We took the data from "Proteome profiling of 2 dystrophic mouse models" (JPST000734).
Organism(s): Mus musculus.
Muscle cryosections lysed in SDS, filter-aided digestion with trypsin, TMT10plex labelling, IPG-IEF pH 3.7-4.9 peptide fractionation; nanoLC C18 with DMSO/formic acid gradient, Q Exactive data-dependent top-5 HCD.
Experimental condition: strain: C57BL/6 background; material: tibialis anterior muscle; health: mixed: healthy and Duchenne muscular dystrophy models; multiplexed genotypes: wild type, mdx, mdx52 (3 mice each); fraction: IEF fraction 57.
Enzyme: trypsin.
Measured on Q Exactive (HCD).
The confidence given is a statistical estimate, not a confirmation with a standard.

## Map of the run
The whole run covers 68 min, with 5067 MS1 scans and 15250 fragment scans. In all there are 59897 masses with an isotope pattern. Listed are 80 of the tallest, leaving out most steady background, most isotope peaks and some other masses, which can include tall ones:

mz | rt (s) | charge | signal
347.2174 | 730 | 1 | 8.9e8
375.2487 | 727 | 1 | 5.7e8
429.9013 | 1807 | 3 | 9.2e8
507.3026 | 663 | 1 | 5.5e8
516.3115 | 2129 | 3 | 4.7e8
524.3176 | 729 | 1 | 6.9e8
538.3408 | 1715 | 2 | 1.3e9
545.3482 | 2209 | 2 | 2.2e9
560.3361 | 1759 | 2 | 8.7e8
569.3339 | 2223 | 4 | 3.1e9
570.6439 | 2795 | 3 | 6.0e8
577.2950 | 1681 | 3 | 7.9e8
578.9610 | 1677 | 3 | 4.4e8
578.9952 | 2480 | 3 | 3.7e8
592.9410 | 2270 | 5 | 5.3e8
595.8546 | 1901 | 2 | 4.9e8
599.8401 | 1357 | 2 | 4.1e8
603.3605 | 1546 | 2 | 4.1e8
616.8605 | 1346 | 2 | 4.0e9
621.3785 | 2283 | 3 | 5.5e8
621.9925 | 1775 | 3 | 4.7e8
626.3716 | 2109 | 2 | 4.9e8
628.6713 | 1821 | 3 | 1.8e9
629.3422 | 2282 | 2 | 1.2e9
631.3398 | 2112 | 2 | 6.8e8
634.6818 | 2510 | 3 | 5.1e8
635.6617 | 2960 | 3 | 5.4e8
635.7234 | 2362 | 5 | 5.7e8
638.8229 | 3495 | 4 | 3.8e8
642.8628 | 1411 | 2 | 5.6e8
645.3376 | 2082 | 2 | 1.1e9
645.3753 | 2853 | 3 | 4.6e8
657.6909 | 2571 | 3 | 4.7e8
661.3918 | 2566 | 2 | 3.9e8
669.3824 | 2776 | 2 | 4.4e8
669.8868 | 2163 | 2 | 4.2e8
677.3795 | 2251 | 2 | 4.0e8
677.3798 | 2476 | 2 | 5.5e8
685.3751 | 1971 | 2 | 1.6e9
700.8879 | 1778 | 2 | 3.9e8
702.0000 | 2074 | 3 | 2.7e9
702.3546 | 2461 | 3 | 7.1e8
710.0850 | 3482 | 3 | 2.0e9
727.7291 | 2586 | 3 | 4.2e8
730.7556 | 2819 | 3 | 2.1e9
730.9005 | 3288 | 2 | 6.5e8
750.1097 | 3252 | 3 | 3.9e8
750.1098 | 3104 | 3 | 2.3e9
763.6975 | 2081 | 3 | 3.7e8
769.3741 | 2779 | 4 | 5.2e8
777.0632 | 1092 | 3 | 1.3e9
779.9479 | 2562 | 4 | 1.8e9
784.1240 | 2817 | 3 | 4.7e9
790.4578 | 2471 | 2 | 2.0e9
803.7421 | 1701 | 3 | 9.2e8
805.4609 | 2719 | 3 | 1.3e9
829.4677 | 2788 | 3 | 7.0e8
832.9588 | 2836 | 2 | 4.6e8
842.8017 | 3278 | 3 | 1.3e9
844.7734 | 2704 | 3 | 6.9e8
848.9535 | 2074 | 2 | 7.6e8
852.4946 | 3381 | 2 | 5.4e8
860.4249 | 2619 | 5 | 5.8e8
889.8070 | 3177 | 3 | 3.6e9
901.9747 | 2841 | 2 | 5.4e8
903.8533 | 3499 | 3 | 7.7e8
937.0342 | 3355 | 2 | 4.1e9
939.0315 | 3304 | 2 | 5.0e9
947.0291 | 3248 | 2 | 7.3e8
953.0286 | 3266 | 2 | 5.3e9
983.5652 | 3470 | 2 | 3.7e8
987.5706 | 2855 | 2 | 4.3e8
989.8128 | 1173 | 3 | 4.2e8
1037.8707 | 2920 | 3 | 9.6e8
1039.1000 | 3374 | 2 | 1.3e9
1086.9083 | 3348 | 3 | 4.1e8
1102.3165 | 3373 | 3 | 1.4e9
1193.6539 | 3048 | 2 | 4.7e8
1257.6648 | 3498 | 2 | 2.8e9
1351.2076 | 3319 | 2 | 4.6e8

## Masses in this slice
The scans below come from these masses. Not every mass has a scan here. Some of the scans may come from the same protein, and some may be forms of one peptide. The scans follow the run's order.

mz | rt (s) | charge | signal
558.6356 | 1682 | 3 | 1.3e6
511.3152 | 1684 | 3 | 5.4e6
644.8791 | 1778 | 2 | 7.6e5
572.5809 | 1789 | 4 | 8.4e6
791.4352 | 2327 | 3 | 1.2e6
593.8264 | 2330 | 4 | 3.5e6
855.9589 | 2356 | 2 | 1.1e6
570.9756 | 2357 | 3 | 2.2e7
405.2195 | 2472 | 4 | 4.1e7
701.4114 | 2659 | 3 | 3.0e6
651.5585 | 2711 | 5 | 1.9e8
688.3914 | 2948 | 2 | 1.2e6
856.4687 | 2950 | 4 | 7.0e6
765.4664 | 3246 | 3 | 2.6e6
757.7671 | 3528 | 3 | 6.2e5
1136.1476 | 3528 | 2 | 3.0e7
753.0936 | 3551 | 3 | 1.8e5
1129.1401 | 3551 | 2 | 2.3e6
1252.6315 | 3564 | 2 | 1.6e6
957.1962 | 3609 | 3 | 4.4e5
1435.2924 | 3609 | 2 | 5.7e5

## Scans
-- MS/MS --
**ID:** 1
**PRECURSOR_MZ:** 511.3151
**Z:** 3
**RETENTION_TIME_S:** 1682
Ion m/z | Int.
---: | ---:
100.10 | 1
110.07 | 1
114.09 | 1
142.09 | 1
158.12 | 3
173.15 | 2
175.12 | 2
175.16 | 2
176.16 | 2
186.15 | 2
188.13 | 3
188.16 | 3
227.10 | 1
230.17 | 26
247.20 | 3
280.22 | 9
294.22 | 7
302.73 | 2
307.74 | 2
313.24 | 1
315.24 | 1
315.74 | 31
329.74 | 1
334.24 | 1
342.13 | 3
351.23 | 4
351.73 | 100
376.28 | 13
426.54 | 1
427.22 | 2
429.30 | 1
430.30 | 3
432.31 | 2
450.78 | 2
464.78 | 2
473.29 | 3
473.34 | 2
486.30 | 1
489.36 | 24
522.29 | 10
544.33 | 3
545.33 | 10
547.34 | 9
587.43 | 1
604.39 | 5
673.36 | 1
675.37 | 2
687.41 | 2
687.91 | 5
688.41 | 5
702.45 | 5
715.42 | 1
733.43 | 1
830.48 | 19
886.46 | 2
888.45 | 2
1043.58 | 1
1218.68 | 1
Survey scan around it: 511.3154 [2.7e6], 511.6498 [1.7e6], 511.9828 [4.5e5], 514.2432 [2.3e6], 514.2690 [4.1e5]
Call: [+229.1629]-K[+229.1629]DPEDIK[+229.1629] (prob. 0.99)
Source protein: Sorting nexin-15 (Snx15, Q91WE1)
Peak identities: [(227.10, "int(PE)"), (230.17, "cleaved tag"), (294.22, "b1^2"), (342.13, "int(DPE)"), (351.73, "b2^2"), (376.28, "y1"), (464.78, "b4^2"), (489.36, "y2"), (522.29, "b5^2"), (587.43, "b1"), (604.39, "y3"), (702.45, "b2"), (715.42, "y4-18"), (733.43, "y4"), (830.48, "y5"), (1043.58, "b5")]

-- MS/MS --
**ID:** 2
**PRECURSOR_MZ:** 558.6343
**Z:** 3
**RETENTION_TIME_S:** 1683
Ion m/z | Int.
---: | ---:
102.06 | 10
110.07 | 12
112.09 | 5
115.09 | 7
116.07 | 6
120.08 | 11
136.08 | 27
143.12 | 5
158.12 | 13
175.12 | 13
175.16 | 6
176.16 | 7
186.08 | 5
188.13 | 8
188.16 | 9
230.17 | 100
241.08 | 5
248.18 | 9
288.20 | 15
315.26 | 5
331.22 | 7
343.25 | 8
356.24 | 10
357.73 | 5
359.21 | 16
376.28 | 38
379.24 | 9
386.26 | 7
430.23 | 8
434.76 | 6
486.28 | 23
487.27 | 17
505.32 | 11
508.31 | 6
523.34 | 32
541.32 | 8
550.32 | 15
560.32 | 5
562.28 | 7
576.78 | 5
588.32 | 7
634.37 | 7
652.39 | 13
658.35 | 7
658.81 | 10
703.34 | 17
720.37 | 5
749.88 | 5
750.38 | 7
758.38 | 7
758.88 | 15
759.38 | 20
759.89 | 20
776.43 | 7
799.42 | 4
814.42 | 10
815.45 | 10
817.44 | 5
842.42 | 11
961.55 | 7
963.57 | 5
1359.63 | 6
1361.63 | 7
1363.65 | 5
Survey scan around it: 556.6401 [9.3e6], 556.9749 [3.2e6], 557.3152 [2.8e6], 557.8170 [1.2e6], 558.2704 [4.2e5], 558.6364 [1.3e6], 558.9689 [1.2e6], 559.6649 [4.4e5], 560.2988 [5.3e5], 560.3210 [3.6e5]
Call: [+229.1629]-EQTDRYEFK[+229.1629] (prob. 0.99)
Source protein: Protocadherin 7 (Pcdh7, A0A0A6YY83)
Peak identities: [(102.06, "Imm-E"), (112.09, "Imm-R-17"), (120.08, "Imm-F"), (136.08, "Imm-Y"), (230.17, "cleaved tag"), (331.22, "a1"), (359.21, "b1"), (376.28, "y1"), (430.23, "b5^2"), (486.28, "y5^2"), (487.27, "b2"), (523.34, "y2"), (560.32, "a3"), (588.32, "b3"), (634.37, "y3-18"), (652.39, "y3"), (658.35, "y8^2"), (703.34, "b4"), (815.45, "y4"), (842.42, "b5-17")]

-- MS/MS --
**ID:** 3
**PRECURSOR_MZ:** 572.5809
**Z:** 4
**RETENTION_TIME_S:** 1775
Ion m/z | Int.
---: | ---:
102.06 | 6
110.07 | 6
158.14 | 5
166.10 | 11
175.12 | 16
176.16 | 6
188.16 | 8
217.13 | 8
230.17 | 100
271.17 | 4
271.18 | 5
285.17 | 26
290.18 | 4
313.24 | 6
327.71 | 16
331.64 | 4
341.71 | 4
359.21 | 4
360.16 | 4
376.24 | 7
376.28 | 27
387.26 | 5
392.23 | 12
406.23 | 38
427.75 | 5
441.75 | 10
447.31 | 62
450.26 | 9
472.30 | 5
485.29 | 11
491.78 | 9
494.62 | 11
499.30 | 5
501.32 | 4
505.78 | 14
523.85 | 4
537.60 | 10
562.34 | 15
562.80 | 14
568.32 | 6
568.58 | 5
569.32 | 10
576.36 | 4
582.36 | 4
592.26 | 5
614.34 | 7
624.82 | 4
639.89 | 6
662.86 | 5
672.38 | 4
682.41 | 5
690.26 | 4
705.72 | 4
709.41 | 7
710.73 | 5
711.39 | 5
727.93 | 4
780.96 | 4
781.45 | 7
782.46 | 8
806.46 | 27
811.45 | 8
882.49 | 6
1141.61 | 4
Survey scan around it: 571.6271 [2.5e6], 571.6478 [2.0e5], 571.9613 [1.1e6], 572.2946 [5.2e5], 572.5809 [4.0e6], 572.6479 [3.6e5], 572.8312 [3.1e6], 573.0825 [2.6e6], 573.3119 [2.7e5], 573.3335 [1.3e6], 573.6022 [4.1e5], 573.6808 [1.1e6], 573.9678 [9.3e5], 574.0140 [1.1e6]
Call: unidentified

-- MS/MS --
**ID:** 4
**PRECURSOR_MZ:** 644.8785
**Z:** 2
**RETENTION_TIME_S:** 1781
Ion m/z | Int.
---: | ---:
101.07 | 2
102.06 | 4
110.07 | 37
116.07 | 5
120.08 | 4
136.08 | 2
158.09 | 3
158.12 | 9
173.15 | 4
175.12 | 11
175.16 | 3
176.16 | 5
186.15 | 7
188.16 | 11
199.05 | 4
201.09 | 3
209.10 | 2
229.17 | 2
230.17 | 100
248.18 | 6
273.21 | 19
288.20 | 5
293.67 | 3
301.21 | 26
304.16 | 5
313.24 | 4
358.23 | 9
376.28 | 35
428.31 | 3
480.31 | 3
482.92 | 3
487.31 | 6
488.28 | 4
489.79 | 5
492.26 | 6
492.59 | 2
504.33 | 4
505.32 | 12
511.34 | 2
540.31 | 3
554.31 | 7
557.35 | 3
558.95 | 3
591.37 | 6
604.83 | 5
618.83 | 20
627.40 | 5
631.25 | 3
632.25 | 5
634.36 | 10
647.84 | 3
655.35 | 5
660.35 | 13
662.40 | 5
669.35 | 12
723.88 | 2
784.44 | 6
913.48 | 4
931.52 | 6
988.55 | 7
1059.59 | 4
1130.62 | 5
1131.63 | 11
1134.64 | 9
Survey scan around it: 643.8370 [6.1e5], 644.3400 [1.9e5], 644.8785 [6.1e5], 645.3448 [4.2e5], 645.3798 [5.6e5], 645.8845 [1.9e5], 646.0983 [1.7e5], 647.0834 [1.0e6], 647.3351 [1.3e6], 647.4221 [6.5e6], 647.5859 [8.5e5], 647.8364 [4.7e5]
Call: [+229.1629]-AGPSLEEK[+229.1629] (prob. 0.99)
Source protein: Synergin, gamma (Synrg, V9GX40)
Peak identities: [(102.06, "Imm-E"), (230.17, "cleaved tag"), (273.21, "a1"), (301.21, "b1"), (358.23, "b2"), (376.28, "y1"), (487.31, "y2-18"), (505.32, "y2"), (634.36, "y3"), (784.44, "b6"), (913.48, "b7"), (931.52, "y6"), (988.55, "y7")]

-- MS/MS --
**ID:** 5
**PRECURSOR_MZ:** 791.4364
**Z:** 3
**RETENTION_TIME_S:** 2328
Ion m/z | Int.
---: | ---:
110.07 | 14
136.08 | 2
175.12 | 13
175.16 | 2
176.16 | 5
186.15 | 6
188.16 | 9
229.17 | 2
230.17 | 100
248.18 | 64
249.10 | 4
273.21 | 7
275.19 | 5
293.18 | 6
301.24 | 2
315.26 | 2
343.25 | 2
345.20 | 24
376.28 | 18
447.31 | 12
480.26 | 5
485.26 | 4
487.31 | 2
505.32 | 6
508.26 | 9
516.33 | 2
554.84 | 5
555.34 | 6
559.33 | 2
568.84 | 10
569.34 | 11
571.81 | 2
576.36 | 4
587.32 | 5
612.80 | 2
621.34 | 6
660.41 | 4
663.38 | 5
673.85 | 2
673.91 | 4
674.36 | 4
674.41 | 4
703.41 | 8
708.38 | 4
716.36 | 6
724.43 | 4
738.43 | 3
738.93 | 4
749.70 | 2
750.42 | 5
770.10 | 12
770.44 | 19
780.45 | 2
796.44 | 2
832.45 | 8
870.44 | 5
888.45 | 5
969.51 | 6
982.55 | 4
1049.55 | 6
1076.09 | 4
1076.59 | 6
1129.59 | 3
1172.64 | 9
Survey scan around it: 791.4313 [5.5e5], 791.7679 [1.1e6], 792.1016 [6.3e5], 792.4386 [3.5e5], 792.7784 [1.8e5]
Call: [+229.1629]-DYISAK[+229.1629]PLEM[+15.9949]SSEAK[+229.1629] (prob. 0.99)
Source protein: StAR-related lipid transfer protein 7, mitochondrial (Stard7, Q8R1R3)
Peak identities: [(136.08, "Imm-Y"), (230.17, "cleaved tag"), (345.20, "b1"), (376.28, "y1"), (447.31, "y2"), (480.26, "a2"), (508.26, "b2"), (516.33, "int(SAK[+229.1629])"), (559.33, "y3-17"), (568.84, "b6^2"), (569.34, "b6^2 M+1"), (576.36, "y3"), (621.34, "b3"), (663.38, "y4"), (673.91, "b8^2"), (674.41, "b8^2 M+1"), (708.38, "b4"), (738.43, "b9^2"), (738.93, "b9^2 M+1"), (750.42, "y5"), (770.10, "prec-64^3"), (770.44, "prec-64^3 M+1"), (1172.64, "y9-64")]

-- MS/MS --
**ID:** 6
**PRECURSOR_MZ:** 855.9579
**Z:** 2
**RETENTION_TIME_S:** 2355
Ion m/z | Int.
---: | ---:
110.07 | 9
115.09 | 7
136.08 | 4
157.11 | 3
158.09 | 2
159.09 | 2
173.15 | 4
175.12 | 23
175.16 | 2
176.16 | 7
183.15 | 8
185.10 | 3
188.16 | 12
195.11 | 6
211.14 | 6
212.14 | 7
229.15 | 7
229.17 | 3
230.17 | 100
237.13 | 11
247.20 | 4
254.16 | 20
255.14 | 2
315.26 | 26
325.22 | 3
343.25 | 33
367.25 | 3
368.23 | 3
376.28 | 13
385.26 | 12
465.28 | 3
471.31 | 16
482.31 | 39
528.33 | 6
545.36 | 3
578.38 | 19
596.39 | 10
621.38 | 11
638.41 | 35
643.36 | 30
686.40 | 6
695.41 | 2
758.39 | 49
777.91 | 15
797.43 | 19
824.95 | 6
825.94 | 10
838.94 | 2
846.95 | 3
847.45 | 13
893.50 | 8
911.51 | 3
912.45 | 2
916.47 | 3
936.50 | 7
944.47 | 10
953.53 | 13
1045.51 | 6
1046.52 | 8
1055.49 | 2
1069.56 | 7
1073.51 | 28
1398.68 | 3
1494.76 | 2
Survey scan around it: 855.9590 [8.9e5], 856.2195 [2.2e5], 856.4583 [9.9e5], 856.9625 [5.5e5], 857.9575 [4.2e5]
Call: [+229.1629]-IQGDDWEPRPLR (prob. 0.99)
Source protein: BAG family molecular chaperone regulator 3 (Bag3, Q9JLV1)
Peak identities: [(157.11, "y1-18"), (158.09, "y1-17"), (159.09, "Imm-W"), (175.12, "y1"), (183.15, "int(PL-28)"), (211.14, "int(PL)"), (230.17, "cleaved tag"), (254.16, "int(PR)"), (315.26, "a1"), (343.25, "b1"), (367.25, "y3-18"), (368.23, "y3-17"), (385.26, "y3"), (471.31, "b2"), (528.33, "b3"), (621.38, "y5-17"), (638.41, "y5"), (643.36, "b4"), (758.39, "b5"), (846.95, "prec-18^2"), (847.45, "prec-17^2"), (916.47, "a6"), (936.50, "y7-17"), (944.47, "b6"), (953.53, "y7"), (1045.51, "a7"), (1073.51, "b7")]

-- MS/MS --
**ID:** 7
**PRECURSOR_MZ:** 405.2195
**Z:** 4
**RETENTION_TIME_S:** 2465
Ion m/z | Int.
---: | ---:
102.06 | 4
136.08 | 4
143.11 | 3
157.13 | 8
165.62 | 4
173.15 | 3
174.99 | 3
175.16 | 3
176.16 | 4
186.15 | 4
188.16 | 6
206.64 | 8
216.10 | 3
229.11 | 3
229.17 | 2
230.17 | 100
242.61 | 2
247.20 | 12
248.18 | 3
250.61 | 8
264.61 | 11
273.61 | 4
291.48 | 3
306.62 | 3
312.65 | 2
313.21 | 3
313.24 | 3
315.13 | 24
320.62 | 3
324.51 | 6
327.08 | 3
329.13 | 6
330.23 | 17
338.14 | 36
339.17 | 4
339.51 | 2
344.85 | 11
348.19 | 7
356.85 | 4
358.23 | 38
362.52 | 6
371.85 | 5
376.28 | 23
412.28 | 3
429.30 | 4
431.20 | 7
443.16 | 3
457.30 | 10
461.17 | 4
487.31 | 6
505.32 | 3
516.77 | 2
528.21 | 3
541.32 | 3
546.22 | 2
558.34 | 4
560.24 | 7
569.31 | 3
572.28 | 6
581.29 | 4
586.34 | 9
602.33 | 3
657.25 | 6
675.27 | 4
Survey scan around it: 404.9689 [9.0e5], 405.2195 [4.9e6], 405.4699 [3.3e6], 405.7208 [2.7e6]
Call: unidentified

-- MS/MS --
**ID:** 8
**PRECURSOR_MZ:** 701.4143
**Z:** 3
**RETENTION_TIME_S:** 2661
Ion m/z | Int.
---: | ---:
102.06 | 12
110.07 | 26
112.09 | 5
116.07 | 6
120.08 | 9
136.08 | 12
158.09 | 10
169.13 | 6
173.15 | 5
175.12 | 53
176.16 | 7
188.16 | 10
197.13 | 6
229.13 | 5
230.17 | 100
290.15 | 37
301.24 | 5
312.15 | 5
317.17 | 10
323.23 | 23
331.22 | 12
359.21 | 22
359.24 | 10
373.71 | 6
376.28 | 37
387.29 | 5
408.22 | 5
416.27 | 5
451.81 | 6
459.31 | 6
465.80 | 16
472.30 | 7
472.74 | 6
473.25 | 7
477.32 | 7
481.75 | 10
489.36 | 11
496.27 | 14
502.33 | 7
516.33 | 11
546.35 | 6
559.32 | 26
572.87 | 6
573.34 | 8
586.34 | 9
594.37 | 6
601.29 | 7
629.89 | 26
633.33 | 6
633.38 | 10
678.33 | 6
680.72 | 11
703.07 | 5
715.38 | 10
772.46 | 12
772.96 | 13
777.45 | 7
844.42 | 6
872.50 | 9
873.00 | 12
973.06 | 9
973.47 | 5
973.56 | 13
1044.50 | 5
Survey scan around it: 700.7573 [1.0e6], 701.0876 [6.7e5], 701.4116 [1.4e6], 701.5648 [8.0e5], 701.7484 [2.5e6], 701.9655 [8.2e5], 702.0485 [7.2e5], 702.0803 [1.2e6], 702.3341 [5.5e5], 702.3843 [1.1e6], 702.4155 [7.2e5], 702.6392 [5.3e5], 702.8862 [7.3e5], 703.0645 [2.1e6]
Call: [+229.1629]-ELTIGSK[+229.1629]LQDAEIAR (prob. 0.99)
Source protein: Protein S100-A6 (S100a6, P14069)
Peak identities: [(102.06, "Imm-E"), (112.09, "Imm-R-17"), (158.09, "y1-17"), (175.12, "y1"), (229.13, "y2-17"), (230.17, "cleaved tag"), (331.22, "a1"), (359.21, "b1"), (359.24, "y3"), (472.30, "b2"), (559.32, "y5"), (573.34, "b3"), (594.37, "b7^2"), (772.46, "b10^2"), (772.96, "b10^2 M+1"), (872.50, "b12^2"), (873.00, "b12^2 M+1")]

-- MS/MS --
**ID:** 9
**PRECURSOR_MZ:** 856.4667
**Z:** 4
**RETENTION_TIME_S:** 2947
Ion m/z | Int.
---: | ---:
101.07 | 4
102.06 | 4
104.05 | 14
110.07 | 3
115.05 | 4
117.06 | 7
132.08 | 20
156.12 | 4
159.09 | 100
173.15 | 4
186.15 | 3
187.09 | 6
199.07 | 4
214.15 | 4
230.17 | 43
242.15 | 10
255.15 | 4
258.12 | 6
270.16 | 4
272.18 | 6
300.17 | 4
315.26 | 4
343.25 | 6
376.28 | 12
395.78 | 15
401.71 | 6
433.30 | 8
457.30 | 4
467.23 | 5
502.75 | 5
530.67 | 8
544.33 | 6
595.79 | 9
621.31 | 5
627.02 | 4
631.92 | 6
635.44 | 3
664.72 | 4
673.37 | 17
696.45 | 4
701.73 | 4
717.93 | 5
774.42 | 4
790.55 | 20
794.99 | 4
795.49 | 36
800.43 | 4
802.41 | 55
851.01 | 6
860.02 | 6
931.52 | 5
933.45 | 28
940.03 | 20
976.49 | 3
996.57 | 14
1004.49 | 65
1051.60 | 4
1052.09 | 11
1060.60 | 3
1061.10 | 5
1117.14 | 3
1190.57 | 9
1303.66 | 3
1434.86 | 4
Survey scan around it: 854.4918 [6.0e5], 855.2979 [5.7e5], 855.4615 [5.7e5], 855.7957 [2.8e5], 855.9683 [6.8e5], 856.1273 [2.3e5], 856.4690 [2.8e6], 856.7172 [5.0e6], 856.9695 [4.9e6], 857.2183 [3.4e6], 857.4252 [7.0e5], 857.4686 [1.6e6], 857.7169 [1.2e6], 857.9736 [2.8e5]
Call: [+229.1629]-IGGSEEMAWLQIC[+57.0215]EPTEK[+229.1629]DK[+229.1629]GK[+229.1629] (prob. 0.99)
Source protein: Myomesin 2 (Myom2, Q14BI5)
Peak identities: [(101.07, "Imm-Q"), (102.06, "Imm-E"), (104.05, "Imm-M"), (159.09, "Imm-W"), (214.15, "int(LQ-28)"), (230.17, "cleaved tag"), (242.15, "int(LQ)"), (258.12, "int(AW)"), (272.18, "int(WL-28)"), (300.17, "int(WL)"), (315.26, "a1"), (343.25, "b1"), (376.28, "y1"), (395.78, "y3^2"), (433.30, "y2"), (457.30, "b3"), (530.67, "y8^3"), (544.33, "b4"), (627.02, "y10^3"), (631.92, "y5^2"), (664.72, "y11^3"), (673.37, "b5"), (696.45, "y6^2"), (774.42, "a6"), (790.55, "y3"), (795.49, "y8^2"), (800.43, "int(PTEK[+229.1629]D)"), (802.41, "b6"), (851.01, "y9-18^2"), (860.02, "y9^2"), (931.52, "y10-17^2"), (933.45, "b7"), (940.03, "y10^2"), (976.49, "a8"), (996.57, "y11^2"), (1004.49, "b8"), (1051.60, "y12-18^2"), (1052.09, "y12-17^2"), (1060.60, "y12^2"), (1061.10, "y12^2 M+1"), (1117.14, "y13^2"), (1190.57, "b9"), (1303.66, "b10")]

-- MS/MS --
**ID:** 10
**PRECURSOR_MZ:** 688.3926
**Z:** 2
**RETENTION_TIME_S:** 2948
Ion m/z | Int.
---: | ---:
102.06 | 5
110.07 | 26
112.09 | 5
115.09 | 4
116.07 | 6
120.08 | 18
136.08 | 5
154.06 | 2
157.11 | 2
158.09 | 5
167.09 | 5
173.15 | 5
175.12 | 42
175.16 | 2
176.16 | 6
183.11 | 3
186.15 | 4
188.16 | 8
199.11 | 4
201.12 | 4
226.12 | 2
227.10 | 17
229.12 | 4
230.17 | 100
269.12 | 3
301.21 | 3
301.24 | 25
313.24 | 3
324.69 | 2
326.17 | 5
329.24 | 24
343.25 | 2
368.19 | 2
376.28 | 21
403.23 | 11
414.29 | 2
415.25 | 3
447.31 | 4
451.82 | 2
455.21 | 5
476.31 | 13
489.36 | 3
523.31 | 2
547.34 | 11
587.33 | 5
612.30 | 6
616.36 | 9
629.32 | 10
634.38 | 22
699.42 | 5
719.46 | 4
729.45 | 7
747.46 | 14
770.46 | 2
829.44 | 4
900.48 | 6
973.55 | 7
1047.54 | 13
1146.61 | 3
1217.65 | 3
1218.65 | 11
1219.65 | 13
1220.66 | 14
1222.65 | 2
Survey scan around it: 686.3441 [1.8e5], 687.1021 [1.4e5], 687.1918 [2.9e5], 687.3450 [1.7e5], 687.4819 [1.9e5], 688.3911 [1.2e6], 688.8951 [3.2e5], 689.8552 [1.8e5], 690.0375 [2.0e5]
Call: [+229.1629]-VFASLPQ[+0.9840]VER (prob. 0.98)
Source protein: WD repeat-containing protein 1 (Wdr1, O88342)
Peak identities: [(102.06, "Imm-E"), (112.09, "Imm-R-17"), (120.08, "Imm-F"), (157.11, "y1-18"), (158.09, "y1-17"), (175.12, "y1"), (183.11, "int(SL-18)"), (199.11, "int(PQ[+0.9840]-28)"), (201.12, "int(SL)"), (227.10, "int(PQ[+0.9840])"), (229.12, "int(Q[+0.9840]V)"), (230.17, "cleaved tag"), (301.24, "a1"), (326.17, "int(PQ[+0.9840]V)"), (329.24, "b1"), (403.23, "y3"), (455.21, "int(PQ[+0.9840]VE)"), (476.31, "b2"), (547.34, "b3"), (612.30, "y5-17"), (616.36, "b4-18"), (629.32, "y5"), (634.38, "b4"), (719.46, "a5"), (729.45, "b5-18"), (747.46, "b5"), (829.44, "y7"), (900.48, "y8"), (973.55, "b7"), (1047.54, "y9")]

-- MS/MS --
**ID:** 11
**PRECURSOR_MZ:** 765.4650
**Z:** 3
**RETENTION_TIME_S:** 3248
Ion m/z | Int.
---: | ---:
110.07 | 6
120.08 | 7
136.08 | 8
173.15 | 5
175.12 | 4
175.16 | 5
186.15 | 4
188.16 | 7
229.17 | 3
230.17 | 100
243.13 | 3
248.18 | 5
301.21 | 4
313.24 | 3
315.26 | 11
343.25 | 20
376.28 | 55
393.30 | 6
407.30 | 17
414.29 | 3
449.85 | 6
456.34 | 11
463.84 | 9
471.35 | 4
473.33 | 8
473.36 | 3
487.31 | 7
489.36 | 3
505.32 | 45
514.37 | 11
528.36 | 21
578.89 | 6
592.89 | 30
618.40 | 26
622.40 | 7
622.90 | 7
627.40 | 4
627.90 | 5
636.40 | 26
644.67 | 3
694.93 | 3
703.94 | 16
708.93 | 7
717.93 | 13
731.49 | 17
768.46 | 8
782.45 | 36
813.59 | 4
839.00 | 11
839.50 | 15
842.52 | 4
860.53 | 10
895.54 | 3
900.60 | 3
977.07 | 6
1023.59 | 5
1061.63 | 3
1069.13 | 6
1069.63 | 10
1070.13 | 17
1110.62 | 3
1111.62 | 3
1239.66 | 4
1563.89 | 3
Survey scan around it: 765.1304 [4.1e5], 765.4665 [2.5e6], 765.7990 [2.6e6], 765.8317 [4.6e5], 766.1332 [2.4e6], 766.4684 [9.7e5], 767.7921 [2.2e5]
Call: [+229.1629]-LLK[+229.1629]LEESYELIEK[+229.1629] (prob. 0.99)
Source protein: Phospholipid-transporting ATPase IA (Atp8a1, P70704)
Peak identities: [(136.08, "Imm-Y"), (230.17, "cleaved tag"), (243.13, "int(LE)"), (315.26, "a1"), (343.25, "b1"), (376.28, "y1"), (407.30, "b3^2"), (456.34, "b2"), (463.84, "b4^2"), (471.35, "int(LK[+229.1629])"), (487.31, "y2-18"), (505.32, "y2"), (528.36, "b5^2"), (592.89, "b6^2"), (618.40, "y3"), (627.40, "b7-18^2"), (627.90, "b7-18^2 M+1"), (636.40, "b7^2"), (708.93, "b8-18^2"), (717.93, "b8^2"), (731.49, "y4"), (782.45, "b9^2"), (813.59, "b3"), (839.00, "b10^2"), (839.50, "b10^2 M+1"), (842.52, "y5-18"), (860.53, "y5"), (895.54, "b11^2"), (1023.59, "y6"), (1110.62, "y7"), (1111.62, "y7 M+1"), (1239.66, "y8"), (1563.89, "b9")]

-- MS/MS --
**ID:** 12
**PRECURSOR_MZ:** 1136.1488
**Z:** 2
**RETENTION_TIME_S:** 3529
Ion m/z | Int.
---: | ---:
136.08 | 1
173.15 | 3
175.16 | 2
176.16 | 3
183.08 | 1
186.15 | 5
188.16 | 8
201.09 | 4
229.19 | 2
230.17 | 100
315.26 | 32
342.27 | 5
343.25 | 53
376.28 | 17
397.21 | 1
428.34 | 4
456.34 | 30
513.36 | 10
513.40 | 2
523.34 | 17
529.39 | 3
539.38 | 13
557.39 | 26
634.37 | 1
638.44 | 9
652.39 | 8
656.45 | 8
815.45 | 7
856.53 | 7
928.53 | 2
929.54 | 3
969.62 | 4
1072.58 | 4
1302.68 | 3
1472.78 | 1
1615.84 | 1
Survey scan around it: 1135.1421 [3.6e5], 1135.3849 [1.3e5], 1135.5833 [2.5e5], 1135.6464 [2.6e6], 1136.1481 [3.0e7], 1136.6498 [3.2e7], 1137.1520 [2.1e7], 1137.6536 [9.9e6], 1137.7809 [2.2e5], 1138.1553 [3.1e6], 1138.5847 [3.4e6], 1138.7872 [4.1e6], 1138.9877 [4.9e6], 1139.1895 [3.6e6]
Call: [+229.1629]-ILTVE[+14.0157]GLTEGSLYEFK[+229.1629] (prob. 0.90)
Source protein: Myomesin 2 (Myom2, Q14BI5)
Peak identities: [(136.08, "Imm-Y"), (183.08, "int(E[+14.0157]G-18)"), (201.09, "int(E[+14.0157]G)"), (230.17, "cleaved tag"), (315.26, "a1"), (343.25, "b1"), (376.28, "y1"), (428.34, "a2"), (456.34, "b2"), (523.34, "y2"), (529.39, "a3"), (539.38, "b3-18"), (557.39, "b3"), (634.37, "y3-18"), (638.44, "b4-18"), (652.39, "y3"), (656.45, "b4"), (815.45, "y4"), (856.53, "b6"), (928.53, "y5"), (969.62, "b7"), (1072.58, "y7"), (1302.68, "y9"), (1472.78, "y11"), (1615.84, "y12")]

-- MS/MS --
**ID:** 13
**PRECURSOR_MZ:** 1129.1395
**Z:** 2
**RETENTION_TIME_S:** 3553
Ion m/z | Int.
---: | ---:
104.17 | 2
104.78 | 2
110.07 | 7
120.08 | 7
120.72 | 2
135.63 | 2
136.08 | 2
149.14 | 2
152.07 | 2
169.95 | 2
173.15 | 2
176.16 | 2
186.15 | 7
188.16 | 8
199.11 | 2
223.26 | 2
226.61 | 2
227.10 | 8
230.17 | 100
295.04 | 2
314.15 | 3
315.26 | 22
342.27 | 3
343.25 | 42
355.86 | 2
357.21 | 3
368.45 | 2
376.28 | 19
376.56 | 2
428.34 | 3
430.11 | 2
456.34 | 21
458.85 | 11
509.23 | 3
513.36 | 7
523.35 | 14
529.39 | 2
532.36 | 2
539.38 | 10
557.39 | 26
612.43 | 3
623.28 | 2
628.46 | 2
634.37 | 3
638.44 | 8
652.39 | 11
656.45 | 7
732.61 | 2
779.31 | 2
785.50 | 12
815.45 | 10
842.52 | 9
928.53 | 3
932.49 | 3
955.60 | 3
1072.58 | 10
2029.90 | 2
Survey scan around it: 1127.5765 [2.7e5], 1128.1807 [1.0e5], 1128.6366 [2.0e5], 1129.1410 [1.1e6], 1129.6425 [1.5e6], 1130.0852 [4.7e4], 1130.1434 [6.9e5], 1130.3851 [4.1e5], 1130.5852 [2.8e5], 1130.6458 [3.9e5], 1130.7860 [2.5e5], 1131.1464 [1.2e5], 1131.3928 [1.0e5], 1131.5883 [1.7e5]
Relative to scan 12, this peptide measures about 14.02 Da lighter. Recurring here: scan 12's b3, b4, y1, y2, y3, y4, y5 and y7. Moved by the same mass: scan 12's b6 to 842.52, b7 to 955.60.
Call: [+229.1629]-ILTVEGLTEGSLYEFK[+229.1629] (prob. 0.99)
Source protein: Myomesin 2 (Myom2, Q14BI5)
Peak identities: [(120.08, "Imm-F"), (136.08, "Imm-Y"), (230.17, "cleaved tag"), (315.26, "a1"), (343.25, "b1"), (376.28, "y1"), (428.34, "a2"), (456.34, "b2"), (523.35, "y2"), (529.39, "a3"), (539.38, "b3-18"), (557.39, "b3"), (628.46, "a4"), (634.37, "y3-18"), (638.44, "b4-18"), (652.39, "y3"), (656.45, "b4"), (785.50, "b5"), (815.45, "y4"), (842.52, "b6"), (928.53, "y5"), (955.60, "b7"), (1072.58, "y7")]

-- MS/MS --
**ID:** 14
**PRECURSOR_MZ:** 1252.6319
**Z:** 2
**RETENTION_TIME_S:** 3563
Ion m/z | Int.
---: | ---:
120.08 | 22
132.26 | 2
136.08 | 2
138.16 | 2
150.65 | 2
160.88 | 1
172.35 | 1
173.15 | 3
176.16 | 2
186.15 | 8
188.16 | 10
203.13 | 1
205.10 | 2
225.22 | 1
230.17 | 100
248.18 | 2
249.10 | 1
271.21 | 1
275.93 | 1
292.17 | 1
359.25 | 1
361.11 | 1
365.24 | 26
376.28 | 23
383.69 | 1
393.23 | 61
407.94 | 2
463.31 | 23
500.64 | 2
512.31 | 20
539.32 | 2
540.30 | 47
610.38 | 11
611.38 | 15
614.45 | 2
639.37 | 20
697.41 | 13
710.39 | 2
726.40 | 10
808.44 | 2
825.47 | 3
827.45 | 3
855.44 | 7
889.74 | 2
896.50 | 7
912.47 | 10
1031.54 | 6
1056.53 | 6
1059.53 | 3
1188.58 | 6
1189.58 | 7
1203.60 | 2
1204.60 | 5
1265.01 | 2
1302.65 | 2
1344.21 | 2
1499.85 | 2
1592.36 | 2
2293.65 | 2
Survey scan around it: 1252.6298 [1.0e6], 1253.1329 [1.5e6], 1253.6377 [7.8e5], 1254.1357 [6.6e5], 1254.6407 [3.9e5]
Call: [+229.1629]-YFVSEGFELFC[+57.0215]AQSFSK[+229.1629] (prob. 0.99)
Source protein: Aspartate aminotransferase, cytoplasmic (Got1, P05201)
Peak identities: [(120.08, "Imm-F"), (136.08, "Imm-Y"), (205.10, "int(GF)"), (230.17, "cleaved tag"), (359.25, "y1-17"), (365.24, "a1"), (376.28, "y1"), (393.23, "b1"), (463.31, "y2"), (512.31, "a2"), (540.30, "b2"), (610.38, "y3"), (611.38, "a3"), (639.37, "b3"), (697.41, "y4"), (726.40, "b4"), (808.44, "y5-17"), (825.47, "y5"), (827.45, "a5"), (855.44, "b5"), (896.50, "y6"), (912.47, "b6"), (1031.54, "a7"), (1056.53, "y7"), (1059.53, "b7"), (1188.58, "b8"), (1189.58, "b8 M+1"), (1203.60, "y8")]

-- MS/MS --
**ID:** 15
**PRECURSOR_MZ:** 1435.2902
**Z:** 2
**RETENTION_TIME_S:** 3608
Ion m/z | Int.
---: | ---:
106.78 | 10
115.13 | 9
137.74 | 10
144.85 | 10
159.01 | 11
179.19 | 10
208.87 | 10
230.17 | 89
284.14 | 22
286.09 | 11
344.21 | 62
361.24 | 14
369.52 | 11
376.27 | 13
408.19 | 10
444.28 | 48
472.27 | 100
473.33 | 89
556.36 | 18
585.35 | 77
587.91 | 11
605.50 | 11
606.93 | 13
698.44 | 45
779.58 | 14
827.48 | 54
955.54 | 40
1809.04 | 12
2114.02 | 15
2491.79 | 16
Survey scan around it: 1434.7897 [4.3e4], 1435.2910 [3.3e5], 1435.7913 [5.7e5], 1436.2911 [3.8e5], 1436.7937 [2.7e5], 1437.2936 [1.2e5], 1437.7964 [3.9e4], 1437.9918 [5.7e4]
Call: [+229.1629]-NQLLEQFPGIEPWLNQIM[+15.9949]PK[+229.1629] (prob. 0.90)
Source protein: Malignant T-cell-amplified sequence 1 (Mcts1, Q9DB27)
Peak identities: [(230.17, "cleaved tag"), (284.14, "int(PW)"), (344.21, "b1"), (376.27, "y1"), (444.28, "a2"), (472.27, "b2"), (473.33, "y2"), (556.36, "y3-64"), (585.35, "b3"), (698.44, "b4"), (827.48, "b5"), (955.54, "b6")]

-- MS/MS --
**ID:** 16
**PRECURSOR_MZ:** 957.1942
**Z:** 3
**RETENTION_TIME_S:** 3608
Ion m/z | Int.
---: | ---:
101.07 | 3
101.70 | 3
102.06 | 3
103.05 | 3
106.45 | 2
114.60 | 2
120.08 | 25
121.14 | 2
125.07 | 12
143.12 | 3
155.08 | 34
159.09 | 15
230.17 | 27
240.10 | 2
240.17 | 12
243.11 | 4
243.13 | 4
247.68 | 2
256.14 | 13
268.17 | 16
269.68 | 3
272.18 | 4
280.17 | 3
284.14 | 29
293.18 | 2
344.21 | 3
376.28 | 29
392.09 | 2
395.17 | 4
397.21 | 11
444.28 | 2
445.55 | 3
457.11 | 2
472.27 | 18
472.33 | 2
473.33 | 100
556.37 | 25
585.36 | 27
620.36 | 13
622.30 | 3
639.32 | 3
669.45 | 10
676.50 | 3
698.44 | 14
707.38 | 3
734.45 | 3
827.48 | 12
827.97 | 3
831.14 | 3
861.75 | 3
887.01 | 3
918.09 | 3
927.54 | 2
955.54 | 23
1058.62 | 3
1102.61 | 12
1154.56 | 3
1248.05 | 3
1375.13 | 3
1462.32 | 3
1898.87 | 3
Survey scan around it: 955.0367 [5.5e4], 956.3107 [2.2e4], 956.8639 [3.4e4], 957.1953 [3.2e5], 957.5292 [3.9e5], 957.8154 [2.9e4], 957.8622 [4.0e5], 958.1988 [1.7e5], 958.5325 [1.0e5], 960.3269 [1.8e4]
The same neutral mass as scan 15, at another charge and at about the same time. The peaks in common include that scan's b1, b2, b3, b4, b5, b6, y1 and y2.
Call: [+229.1629]-NQLLEQFPGIEPWLNQIM[+15.9949]PK[+229.1629] (prob. 0.99)
Source protein: Malignant T-cell-amplified sequence 1 (Mcts1, Q9DB27)
Peak identities: [(101.07, "Imm-Q"), (102.06, "Imm-E"), (120.08, "Imm-F"), (155.08, "int(PG)"), (159.09, "Imm-W"), (230.17, "cleaved tag"), (243.11, "int(NQ)"), (243.13, "int(LE)"), (256.14, "int(PW-28)"), (268.17, "int(PGI)"), (284.14, "int(PW)"), (344.21, "b1"), (376.28, "y1"), (397.21, "int(PGIE)"), (444.28, "a2"), (472.27, "b2"), (473.33, "y2"), (556.37, "y3-64"), (585.36, "b3"), (620.36, "y3"), (639.32, "int(PWLNQ)"), (669.45, "y4-64"), (698.44, "b4"), (827.48, "b5"), (927.54, "a6"), (955.54, "b6"), (1102.61, "b7")]

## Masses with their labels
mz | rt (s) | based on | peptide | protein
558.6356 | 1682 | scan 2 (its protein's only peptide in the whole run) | [+229.1629]-EQTDRYEFK[+229.1629] | Pcdh7 (rests on one peptide)
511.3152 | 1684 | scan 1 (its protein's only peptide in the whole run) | [+229.1629]-K[+229.1629]DPEDIK[+229.1629] | Snx15 (rests on one peptide)
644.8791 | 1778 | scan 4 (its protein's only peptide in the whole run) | [+229.1629]-AGPSLEEK[+229.1629] | Synrg (rests on one peptide)
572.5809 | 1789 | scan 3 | unknown | -
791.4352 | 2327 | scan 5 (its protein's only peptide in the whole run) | [+229.1629]-DYISAK[+229.1629]PLEM[+15.9949]SSEAK[+229.1629] | Stard7 (rests on one peptide)
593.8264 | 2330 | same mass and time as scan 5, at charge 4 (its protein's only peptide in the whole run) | [+229.1629]-DYISAK[+229.1629]PLEM[+15.9949]SSEAK[+229.1629] | Stard7 (rests on one peptide)
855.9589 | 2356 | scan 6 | [+229.1629]-IQGDDWEPRPLR | Bag3
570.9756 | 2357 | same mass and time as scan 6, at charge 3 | [+229.1629]-IQGDDWEPRPLR | Bag3
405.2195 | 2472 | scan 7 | unknown | -
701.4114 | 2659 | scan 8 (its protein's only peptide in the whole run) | [+229.1629]-ELTIGSK[+229.1629]LQDAEIAR | S100a6 (rests on one peptide)
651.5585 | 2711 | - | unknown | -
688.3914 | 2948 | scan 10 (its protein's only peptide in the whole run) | [+229.1629]-VFASLPQ[+0.9840]VER | Wdr1 (rests on one peptide)
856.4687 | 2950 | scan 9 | [+229.1629]-IGGSEEMAWLQIC[+57.0215]EPTEK[+229.1629]DK[+229.1629]GK[+229.1629] | Myom2
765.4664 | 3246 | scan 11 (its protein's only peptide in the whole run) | [+229.1629]-LLK[+229.1629]LEESYELIEK[+229.1629] | Atp8a1 (rests on one peptide)
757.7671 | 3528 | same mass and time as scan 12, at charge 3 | [+229.1629]-ILTVE[+14.0157]GLTEGSLYEFK[+229.1629] | Myom2
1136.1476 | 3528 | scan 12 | [+229.1629]-ILTVE[+14.0157]GLTEGSLYEFK[+229.1629] | Myom2
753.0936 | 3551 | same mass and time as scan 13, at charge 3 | [+229.1629]-ILTVEGLTEGSLYEFK[+229.1629] | Myom2
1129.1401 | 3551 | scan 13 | [+229.1629]-ILTVEGLTEGSLYEFK[+229.1629] | Myom2
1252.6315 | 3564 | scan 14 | [+229.1629]-YFVSEGFELFC[+57.0215]AQSFSK[+229.1629] | Got1
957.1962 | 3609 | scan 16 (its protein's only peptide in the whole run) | [+229.1629]-NQLLEQFPGIEPWLNQIM[+15.9949]PK[+229.1629] | Mcts1 (rests on one peptide)
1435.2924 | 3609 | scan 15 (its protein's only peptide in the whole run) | [+229.1629]-NQLLEQFPGIEPWLNQIM[+15.9949]PK[+229.1629] | Mcts1 (rests on one peptide)

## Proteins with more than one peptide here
- Scans 9, 12 and 13: 2 peptides of Myomesin 2 (Myom2, Q14BI5). These scans cover residues 769-784 and 1279-1300 of its 1463 residues.